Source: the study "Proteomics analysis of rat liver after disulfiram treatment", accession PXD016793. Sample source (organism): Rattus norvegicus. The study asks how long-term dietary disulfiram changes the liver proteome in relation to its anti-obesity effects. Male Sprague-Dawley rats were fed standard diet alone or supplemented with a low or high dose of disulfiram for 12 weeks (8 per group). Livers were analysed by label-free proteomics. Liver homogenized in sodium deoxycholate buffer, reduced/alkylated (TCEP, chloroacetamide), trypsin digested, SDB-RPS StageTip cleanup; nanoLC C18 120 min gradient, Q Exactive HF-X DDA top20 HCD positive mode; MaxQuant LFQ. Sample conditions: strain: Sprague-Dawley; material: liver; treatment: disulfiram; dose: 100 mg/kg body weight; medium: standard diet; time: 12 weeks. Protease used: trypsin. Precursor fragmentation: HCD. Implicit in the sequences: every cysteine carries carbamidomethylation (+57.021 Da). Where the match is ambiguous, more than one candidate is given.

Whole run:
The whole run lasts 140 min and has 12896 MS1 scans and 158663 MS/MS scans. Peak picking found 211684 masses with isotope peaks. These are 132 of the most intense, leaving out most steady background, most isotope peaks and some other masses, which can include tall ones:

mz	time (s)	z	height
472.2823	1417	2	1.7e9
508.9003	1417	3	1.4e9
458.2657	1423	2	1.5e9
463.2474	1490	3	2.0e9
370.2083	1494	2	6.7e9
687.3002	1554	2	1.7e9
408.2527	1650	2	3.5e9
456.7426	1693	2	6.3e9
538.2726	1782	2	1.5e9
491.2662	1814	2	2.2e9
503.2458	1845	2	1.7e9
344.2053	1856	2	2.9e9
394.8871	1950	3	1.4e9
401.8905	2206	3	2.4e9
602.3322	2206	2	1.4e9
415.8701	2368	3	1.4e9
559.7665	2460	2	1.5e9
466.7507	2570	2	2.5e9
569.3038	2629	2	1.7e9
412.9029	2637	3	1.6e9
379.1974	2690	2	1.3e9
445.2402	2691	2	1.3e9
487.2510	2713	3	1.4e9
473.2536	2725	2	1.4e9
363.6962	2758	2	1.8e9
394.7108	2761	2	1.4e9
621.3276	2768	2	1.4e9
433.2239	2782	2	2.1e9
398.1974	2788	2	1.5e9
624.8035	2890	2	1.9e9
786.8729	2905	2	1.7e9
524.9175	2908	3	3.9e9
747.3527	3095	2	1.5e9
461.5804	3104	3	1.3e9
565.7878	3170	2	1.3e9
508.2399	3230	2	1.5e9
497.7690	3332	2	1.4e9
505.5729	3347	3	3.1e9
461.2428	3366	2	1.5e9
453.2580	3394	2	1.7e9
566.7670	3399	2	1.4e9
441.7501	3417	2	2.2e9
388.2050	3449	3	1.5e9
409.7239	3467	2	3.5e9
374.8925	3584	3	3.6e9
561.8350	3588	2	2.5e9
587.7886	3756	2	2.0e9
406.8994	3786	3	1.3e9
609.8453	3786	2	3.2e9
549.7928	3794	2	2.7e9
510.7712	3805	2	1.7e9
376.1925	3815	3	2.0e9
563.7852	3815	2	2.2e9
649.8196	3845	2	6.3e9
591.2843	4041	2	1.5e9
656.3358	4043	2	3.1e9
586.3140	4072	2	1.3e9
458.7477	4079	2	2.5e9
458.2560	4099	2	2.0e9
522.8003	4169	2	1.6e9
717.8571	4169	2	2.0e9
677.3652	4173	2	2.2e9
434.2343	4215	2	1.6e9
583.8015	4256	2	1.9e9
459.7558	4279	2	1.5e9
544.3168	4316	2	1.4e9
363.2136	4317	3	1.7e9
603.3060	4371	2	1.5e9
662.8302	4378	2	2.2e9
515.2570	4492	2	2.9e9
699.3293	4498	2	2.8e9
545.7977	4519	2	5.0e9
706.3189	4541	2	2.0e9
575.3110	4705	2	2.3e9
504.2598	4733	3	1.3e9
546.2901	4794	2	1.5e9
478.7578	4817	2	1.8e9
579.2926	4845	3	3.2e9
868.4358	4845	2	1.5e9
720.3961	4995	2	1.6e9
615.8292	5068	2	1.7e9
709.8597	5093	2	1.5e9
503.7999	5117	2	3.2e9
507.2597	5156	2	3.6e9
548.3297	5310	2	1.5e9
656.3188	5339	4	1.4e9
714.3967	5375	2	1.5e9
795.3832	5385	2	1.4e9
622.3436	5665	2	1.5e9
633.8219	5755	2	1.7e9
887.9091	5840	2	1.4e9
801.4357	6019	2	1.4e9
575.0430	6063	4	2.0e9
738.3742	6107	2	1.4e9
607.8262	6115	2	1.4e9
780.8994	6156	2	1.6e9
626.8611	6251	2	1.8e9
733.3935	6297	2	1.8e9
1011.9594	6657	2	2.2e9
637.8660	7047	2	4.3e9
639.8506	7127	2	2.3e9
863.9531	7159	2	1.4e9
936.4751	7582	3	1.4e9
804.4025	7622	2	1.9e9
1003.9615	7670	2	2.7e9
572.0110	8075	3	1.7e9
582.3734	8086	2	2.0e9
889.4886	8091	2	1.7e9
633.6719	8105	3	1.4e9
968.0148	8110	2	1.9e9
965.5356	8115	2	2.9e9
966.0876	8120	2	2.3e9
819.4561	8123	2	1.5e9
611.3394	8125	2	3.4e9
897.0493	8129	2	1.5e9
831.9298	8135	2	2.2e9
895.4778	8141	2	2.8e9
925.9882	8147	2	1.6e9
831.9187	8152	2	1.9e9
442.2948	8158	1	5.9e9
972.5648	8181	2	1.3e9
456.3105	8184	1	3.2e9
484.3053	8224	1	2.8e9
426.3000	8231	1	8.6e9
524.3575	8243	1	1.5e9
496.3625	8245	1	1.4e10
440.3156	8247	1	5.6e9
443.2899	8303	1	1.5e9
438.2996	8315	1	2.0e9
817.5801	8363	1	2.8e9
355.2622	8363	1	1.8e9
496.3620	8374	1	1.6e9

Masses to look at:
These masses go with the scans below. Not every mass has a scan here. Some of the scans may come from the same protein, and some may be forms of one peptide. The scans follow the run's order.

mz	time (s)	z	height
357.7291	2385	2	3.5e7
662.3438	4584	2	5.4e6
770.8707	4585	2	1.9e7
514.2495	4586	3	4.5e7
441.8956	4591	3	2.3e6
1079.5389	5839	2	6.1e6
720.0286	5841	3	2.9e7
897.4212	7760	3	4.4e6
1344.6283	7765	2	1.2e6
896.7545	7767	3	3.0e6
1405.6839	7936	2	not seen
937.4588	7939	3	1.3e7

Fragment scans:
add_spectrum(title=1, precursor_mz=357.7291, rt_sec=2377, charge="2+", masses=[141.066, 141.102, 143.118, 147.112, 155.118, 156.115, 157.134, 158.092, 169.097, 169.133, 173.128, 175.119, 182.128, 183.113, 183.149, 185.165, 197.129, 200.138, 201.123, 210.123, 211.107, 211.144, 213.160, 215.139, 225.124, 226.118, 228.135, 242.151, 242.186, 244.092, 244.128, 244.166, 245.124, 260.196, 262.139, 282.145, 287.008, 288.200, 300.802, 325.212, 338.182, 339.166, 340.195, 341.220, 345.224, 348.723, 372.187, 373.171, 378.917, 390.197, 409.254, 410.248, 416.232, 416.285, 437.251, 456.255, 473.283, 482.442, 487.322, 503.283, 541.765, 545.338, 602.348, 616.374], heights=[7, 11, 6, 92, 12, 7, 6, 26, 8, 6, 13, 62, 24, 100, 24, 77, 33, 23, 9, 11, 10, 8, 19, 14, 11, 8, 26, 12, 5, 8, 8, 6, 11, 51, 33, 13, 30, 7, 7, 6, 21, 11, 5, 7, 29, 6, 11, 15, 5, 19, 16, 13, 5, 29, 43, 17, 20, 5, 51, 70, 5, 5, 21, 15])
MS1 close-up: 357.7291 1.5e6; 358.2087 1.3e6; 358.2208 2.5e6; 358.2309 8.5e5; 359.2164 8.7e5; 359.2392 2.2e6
Fragment annotation:
ion	m/z
y1	147.112
y5	487.322
y2	260.196
b5-H2O	437.251
y4	416.285
b2	228.135
a2	200.138
b4-H2O	338.182
b3-NH3	282.145
b4-NH3	339.166
b2-H2O	210.123
b2-NH3	211.107
int AGVI	341.220
y5^2+	244.166
prec-H2O^2+	348.723
y2-H2O	242.186
Likeliest peptide: QVAGVIK - 45%
From: Microsomal triglyceride transfer protein large subunit (Mttp, D4A1W8), if the peptide is right

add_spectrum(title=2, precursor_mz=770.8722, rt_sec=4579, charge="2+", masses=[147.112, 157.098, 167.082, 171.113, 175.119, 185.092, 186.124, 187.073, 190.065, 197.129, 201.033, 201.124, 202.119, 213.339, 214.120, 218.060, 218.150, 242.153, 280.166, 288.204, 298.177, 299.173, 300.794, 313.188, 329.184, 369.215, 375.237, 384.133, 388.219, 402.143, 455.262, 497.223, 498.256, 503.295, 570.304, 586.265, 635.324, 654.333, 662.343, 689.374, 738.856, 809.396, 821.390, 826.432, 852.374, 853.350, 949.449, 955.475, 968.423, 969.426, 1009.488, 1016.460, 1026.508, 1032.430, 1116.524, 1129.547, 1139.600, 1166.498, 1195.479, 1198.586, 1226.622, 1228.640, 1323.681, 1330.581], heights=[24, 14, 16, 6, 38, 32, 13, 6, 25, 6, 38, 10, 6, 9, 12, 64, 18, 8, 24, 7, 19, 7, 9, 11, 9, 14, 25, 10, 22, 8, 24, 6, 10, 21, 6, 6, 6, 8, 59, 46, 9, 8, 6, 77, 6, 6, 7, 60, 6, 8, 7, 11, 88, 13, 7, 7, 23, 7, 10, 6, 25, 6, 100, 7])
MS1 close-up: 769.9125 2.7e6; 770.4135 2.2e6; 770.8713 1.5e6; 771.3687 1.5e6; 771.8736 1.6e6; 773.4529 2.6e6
Fragment annotation:
ion	m/z
y11	1323.681
y8	1026.508
y6	826.432
b2	218.060
y7	955.475
y11^2+	662.343
y5	689.374
y1	175.119
int PS	185.092
y3	375.237
y10	1226.622
a2	190.065
int PSL-H2O	280.166
y9	1139.600
y4	503.295
int PSL	298.177
int PS-H2O	167.082
int PS-CO	157.098
int PSLA	369.215
int SL	201.124
int PSLAE	498.256
b4-H2O	384.133
int QSI	329.184
y6-NH3	809.396
b4	402.143
y8-NH3	1009.488
y2	288.204
b10	1166.498
b8	852.374
b6	586.265
y9^2+	570.304
b5-H2O	497.223
Likeliest peptide: GCPSLAEHWQSIR - 99%
From: Microsomal triglyceride transfer protein large subunit (Mttp, D4A1W8)

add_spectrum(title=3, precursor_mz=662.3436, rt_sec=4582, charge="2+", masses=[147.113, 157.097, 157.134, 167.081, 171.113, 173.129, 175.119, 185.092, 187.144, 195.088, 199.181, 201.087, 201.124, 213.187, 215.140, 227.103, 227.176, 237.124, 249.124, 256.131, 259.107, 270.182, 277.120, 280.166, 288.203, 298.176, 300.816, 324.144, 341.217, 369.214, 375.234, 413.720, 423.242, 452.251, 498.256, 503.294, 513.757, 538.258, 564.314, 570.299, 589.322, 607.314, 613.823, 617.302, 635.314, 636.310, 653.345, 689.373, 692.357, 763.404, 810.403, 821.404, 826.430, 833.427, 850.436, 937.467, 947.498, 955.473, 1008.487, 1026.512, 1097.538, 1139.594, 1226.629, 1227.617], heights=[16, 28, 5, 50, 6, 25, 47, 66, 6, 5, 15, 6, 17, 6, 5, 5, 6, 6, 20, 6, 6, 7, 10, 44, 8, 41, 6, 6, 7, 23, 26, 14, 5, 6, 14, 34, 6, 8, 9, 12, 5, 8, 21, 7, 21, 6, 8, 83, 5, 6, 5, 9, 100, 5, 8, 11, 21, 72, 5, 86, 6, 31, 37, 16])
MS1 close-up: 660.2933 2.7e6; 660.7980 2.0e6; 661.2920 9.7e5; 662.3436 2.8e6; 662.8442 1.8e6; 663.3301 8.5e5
Relative to scan 2, this peptide measures about 217.06 Da lighter. The two peak together, so the shorter may have broken off the longer in the ion source. The peaks in common include scan 2's y4, y5, y6, y7, y8, y9, y9^2+ and y10. Shifted by that mass: that scan's b6 to 369.214 (b4 here), b8 to 635.314 (b6 here).
Fragment annotation:
ion	m/z
y6	826.430
y8	1026.512
y5	689.373
y7	955.473
b2	185.092
b2-H2O	167.081
y1	175.119
b3-H2O	280.166
b3	298.176
y10	1226.629
y4	503.294
y9	1139.594
a2	157.097
y3	375.234
int SL-CO	173.129
b4	369.214
b6	635.314
y10^2+	613.823
int SL	201.124
y6^2+	413.720
b5	498.256
y9^2+	570.299
y7-H2O	937.467
prec-H2O^2+	653.345
y2	288.203
b6-H2O	617.302
a4	341.217
a3	270.182
int AE	201.087
y8^2+	513.757
int HW	324.144
Likeliest peptide: PSLAEHWQSIR - 99%
From: Microsomal triglyceride transfer protein large subunit (Mttp, D4A1W8)

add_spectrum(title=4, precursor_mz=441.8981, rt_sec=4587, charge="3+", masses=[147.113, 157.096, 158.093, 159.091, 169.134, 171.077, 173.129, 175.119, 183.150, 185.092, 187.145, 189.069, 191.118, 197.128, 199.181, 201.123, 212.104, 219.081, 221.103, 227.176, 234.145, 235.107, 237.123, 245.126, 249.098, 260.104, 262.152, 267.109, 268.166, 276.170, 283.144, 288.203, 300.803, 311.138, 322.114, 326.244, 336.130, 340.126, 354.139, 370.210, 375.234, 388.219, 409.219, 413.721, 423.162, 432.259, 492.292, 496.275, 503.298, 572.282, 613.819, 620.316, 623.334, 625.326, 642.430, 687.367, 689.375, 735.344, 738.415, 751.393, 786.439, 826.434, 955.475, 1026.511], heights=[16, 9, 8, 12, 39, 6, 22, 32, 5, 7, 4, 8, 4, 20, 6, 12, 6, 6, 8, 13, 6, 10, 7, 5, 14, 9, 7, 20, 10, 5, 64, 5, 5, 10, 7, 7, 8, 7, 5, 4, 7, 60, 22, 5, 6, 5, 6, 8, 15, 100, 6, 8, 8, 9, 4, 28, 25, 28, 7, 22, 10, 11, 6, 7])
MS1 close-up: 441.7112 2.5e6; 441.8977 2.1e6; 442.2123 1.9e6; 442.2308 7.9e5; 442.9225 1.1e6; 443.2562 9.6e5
The same neutral mass as scan 3, in a different charge state and at about the same time. The peaks in common include scan 3's y3, y4, y5, y6, y6^2+, y7, y8 and y10^2+.
Fragment annotation:
ion	m/z
y1	175.119
y5	689.375
y4	503.298
W immonium	159.091
y6	826.434
a2	157.096
y1-NH3	158.093
y3	375.234
b2	185.092
y8	1026.511
y10^2+	613.819
y7	955.475
y6^2+	413.721
y2	288.203
Likeliest peptide: PSLAEHWQSIR - 99%
From: Microsomal triglyceride transfer protein large subunit (Mttp, D4A1W8)

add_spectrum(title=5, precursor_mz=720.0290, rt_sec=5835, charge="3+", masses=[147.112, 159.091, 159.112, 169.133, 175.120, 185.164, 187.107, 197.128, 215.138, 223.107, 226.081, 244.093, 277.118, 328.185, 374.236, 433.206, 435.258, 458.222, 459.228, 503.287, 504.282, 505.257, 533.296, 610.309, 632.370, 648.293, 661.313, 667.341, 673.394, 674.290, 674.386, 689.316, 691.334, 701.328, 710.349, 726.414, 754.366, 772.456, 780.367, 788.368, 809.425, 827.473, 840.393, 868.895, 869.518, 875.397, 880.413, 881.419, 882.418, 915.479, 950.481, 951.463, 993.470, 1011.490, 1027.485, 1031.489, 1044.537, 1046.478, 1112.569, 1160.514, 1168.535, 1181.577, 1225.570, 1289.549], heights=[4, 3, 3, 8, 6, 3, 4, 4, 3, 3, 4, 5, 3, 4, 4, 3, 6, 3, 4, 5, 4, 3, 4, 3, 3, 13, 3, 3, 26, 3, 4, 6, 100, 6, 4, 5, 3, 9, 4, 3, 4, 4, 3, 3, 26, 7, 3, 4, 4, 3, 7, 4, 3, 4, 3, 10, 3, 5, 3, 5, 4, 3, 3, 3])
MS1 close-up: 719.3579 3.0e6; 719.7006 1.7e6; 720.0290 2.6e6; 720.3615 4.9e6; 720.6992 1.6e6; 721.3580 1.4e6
Fragment annotation:
ion	m/z
y8	869.518
y6	673.394
y7	772.456
y8^2+	435.258
y4	503.287
b9	1160.514
b8	1046.478
b7^2+	459.228
y1	147.112
b4	504.282
y3	374.236
b5	667.341
b6	754.366
b10	1289.549
Likeliest peptide: VKEFYSYENEPVGIENLK - 99%
From: Microsomal triglyceride transfer protein large subunit (Mttp, D4A1W8)

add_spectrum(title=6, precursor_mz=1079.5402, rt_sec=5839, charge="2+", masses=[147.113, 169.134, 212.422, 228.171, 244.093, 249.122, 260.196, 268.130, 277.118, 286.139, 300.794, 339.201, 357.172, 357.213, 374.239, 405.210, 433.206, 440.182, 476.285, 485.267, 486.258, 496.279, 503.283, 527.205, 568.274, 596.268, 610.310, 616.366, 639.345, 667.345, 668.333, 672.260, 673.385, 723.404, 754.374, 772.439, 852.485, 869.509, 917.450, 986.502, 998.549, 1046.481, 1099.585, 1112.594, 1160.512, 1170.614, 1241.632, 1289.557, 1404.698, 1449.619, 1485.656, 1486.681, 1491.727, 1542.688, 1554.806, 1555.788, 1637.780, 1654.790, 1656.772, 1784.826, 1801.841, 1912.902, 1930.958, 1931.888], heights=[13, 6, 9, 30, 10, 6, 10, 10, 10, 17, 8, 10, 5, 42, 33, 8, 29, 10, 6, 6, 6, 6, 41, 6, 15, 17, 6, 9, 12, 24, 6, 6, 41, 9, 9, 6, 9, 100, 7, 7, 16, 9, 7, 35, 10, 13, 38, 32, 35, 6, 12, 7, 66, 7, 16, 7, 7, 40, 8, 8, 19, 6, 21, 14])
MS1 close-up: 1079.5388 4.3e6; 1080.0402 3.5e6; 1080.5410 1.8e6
The same neutral mass as scan 5, in a different charge state and at about the same time. The peaks in common include scan 5's b8, b9, b10, y1, y3, y4, y6 and y8.
Fragment annotation:
ion	m/z
y8	869.509
y13	1491.727
b3	357.213
y4	503.283
y6	673.385
y14	1654.790
y11	1241.632
y12	1404.698
y10	1112.594
y3	374.239
b10	1289.557
b2	228.171
b5	667.345
y15	1801.841
y9	998.549
int KEFY	568.274
y1	147.113
a5	639.345
y2	260.196
int EFY	440.182
int EN	244.093
b9	1160.512
b3-H2O	339.201
int EF	277.118
b6	754.374
y8-NH3	852.485
y5	616.366
b8	1046.481
b15	1784.826
int KEF	405.210
b7	917.450
b14-H2O	1637.780
y16-H2O	1912.902
int PVGIE	496.279
int EF-CO	249.122
y4-NH3	486.258
y4-H2O	485.267
Likeliest peptide: VKEFYSYENEPVGIENLK - 99%
From: Microsomal triglyceride transfer protein large subunit (Mttp, D4A1W8)

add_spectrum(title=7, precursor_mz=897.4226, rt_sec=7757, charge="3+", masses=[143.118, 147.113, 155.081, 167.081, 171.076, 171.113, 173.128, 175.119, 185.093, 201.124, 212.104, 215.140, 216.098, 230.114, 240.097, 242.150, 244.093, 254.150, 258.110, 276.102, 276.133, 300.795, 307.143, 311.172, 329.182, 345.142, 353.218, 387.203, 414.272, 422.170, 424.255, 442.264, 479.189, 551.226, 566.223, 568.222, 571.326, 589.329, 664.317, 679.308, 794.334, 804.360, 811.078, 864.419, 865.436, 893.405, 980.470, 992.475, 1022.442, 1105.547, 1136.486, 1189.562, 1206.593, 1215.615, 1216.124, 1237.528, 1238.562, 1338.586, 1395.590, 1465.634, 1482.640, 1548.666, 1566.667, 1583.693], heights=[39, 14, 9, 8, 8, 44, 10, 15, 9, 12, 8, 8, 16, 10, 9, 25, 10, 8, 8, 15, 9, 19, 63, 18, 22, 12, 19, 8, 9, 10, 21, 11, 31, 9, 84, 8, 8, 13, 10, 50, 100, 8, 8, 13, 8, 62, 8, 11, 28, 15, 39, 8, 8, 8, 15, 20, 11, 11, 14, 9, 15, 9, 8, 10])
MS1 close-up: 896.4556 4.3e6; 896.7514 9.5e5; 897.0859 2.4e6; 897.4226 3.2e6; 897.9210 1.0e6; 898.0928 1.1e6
Fragment annotation:
ion	m/z
y7	794.334
y5	566.223
y2	307.143
y8	893.405
y6	679.308
b2	171.113
y10	1136.486
a2	143.118
y4	479.189
y9	1022.442
b3	242.150
b4	329.182
b5-H2O	424.255
y11	1237.528
b4-H2O	311.172
int TN	216.098
int QM[Oxidation]	276.102
y14	1482.640
y13	1395.590
y1	147.113
b8	864.419
b6	589.329
int SL	201.124
int TNE	345.142
b9	992.475
b5	442.264
y12	1338.586
int NE	244.093
int SL-CO	173.128
y15	1583.693
y3	422.170
int FQ	276.133
y14-NH3	1465.634
y4^2+	240.097
int FQM[Oxidation]Q	551.226
a5	414.272
b6-H2O	571.326
y15-NH3	1566.667
int LT	215.140
Likeliest peptide: GLASLFQM[Oxidation]QLTSGTTNEVDISGDCK picked at isotope +2 - 99%
From: Microsomal triglyceride transfer protein large subunit (Mttp, D4A1W8)

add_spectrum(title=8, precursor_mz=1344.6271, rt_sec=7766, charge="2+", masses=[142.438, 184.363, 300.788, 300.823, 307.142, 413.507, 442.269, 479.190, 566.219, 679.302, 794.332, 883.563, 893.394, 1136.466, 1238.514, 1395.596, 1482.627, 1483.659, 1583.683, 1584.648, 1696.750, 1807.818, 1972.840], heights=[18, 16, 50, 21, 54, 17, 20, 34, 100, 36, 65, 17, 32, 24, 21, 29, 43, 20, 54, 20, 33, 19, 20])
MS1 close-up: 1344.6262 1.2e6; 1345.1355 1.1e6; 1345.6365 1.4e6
Fragment annotation:
ion	m/z
y5	566.219
y7	794.332
y2	307.142
y15	1583.683
y14	1482.627
y6	679.302
y4	479.190
y16	1696.750
y8	893.394
y13	1395.596
y10	1136.466
b5	442.269
y17-NH3	1807.818
Likeliest peptide: GLASLFQM[Oxidation]QLTSGTTNEVDISGDCK - 99%
From: Microsomal triglyceride transfer protein large subunit (Mttp, D4A1W8)

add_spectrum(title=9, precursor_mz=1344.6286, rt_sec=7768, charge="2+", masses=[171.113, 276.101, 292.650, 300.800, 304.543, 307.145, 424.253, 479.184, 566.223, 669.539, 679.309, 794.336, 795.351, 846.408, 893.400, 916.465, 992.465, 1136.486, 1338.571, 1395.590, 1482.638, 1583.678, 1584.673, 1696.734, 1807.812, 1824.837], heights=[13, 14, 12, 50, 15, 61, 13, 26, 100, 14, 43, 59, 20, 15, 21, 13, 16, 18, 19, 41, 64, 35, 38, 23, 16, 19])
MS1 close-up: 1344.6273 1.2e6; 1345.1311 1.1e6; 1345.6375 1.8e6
Same precursor as scan 8 and at about the same time. Shared peaks include scan 8's y5, y6, y7, y8, y10, y13, y14 and y15.
Fragment annotation:
ion	m/z
y5	566.223
y14	1482.638
y2	307.145
y7	794.336
y6	679.309
y13	1395.590
y15 isotope	1584.673
y15	1583.678
y4	479.184
y8	893.400
y12	1338.571
y17	1824.837
y10	1136.486
y17-NH3	1807.812
b8-H2O	846.408
int QM[Oxidation]	276.101
b2	171.113
b5-H2O	424.253
Likeliest peptide: GLASLFQM[Oxidation]QLTSGTTNEVDISGDCK - 99%
From: Microsomal triglyceride transfer protein large subunit (Mttp, D4A1W8)

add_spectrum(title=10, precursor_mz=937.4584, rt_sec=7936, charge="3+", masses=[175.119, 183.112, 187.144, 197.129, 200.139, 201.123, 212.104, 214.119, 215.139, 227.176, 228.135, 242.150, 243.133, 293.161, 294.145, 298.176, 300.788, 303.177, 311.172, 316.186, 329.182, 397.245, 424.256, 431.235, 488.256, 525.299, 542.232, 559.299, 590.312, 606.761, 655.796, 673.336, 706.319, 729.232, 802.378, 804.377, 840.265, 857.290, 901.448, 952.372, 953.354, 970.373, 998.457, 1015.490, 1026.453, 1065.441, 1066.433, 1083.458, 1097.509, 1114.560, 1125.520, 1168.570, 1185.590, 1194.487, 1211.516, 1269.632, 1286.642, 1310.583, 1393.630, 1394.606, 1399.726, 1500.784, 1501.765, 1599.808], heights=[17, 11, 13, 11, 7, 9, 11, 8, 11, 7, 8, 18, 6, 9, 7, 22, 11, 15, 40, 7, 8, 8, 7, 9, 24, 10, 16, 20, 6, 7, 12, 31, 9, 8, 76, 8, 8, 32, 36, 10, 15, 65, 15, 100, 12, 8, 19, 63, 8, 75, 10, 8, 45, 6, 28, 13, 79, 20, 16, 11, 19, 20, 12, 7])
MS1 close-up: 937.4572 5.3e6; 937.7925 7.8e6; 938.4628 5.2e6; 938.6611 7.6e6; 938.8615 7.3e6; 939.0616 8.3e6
Fragment annotation:
ion	m/z
y9	1015.490
y12	1286.642
y7	802.378
y10	1114.560
b9	970.373
b10	1083.458
y11	1185.590
int QVT-H2O	311.172
y8	901.448
b8	857.290
y6	673.336
b11	1211.516
y4	488.256
int TIT-H2O	298.176
y14	1500.784
b12	1310.583
y5	559.299
y13	1399.726
b10-NH3	1066.433
int QL	242.150
y1	175.119
b13-H2O	1393.630
y9-NH3	998.457
b9-NH3	953.354
y2	303.177
int TI-CO	187.144
b2	212.104
b13-NH3	1394.606
int VT-H2O	183.112
int TI	215.139
int TI-H2O	197.129
b9-H2O	952.372
y3	431.235
int VT	201.123
b8-NH3	840.265
int QV	228.135
int VN	214.119
y11-NH3	1168.570
int QVT	329.182
b7	729.232
b10-H2O	1065.441
int QV-CO	200.139
int LI	227.176
int TIT	316.186
b11-NH3	1194.487
Likeliest peptide: NPDGDDDQLIQVTITAVNVENAGQQR - 99%
From: Microsomal triglyceride transfer protein large subunit (Mttp, D4A1W8)

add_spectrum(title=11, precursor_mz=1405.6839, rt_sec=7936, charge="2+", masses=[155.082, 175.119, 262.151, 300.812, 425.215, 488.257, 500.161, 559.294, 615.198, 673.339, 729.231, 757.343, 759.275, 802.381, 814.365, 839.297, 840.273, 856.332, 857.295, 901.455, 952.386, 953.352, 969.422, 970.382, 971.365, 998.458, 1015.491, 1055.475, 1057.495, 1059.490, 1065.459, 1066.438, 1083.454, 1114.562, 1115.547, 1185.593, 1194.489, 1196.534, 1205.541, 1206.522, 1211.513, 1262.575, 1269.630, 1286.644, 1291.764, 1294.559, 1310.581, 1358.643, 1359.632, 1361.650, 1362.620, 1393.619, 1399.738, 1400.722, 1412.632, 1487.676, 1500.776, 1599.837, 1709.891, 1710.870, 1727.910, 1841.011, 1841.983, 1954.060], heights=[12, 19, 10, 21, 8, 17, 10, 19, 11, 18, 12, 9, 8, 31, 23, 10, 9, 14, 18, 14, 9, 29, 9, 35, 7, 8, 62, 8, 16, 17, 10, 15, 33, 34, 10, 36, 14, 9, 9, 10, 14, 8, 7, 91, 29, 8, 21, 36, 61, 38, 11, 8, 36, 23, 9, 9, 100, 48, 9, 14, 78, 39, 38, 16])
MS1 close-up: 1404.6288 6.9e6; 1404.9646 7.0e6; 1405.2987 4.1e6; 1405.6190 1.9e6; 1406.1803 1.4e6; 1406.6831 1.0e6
Same neutral mass as scan 10, in a different charge state and at about the same time. Recurring here: scan 10's y7, y8, y9, y10, y11, y12, y13 and y14.
Fragment annotation:
ion	m/z
y14	1500.776
y12	1286.644
y16	1727.910
y9	1015.491
y15	1599.837
y17	1841.011
y13	1399.738
y11	1185.593
b9	970.382
y10	1114.562
b10	1083.454
y7	802.381
b9-NH3	953.352
b12	1310.581
y1	175.119
y5	559.294
b8	857.295
y6	673.339
y4	488.257
y18	1954.060
b10-NH3	1066.438
y8	901.455
b11-NH3	1194.489
y16-NH3	1710.870
b11	1211.513
b7	729.231
b10-H2O	1065.459
int PDGDD	500.161
b8-NH3	840.273
y16-H2O	1709.891
b13-H2O	1393.619
y9-NH3	998.458
y12-NH3	1269.630
Likeliest peptide: NPDGDDDQLIQVTITAVNVENAGQQR - 99%
From: Microsomal triglyceride transfer protein large subunit (Mttp, D4A1W8)

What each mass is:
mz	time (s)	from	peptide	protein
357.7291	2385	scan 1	QVAGVIK (only a guess)	Mttp, if the peptide is right
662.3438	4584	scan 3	PSLAEHWQSIR	Mttp
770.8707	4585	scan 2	GCPSLAEHWQSIR	Mttp
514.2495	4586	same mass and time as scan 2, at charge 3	GCPSLAEHWQSIR	Mttp
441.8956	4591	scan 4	PSLAEHWQSIR	Mttp
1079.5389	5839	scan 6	VKEFYSYENEPVGIENLK	Mttp
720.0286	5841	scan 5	VKEFYSYENEPVGIENLK	Mttp
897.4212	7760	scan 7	GLASLFQM[Oxidation]QLTSGTTNEVDISGDCK picked at isotope +2	Mttp
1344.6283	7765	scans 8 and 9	GLASLFQM[Oxidation]QLTSGTTNEVDISGDCK	Mttp
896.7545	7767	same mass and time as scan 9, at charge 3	GLASLFQM[Oxidation]QLTSGTTNEVDISGDCK	Mttp
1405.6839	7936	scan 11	NPDGDDDQLIQVTITAVNVENAGQQR	Mttp
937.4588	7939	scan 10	NPDGDDDQLIQVTITAVNVENAGQQR	Mttp

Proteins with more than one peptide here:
- Scans 2, 3, 4, 5, 6, 7, 8, 9, 10 and 11: 5 peptides of Microsomal triglyceride transfer protein large subunit (Mttp, D4A1W8). These scans cover residues 71-96, 132-149, 151-175 and 300-312 of its 896 residues. Scan 1 may belong here too.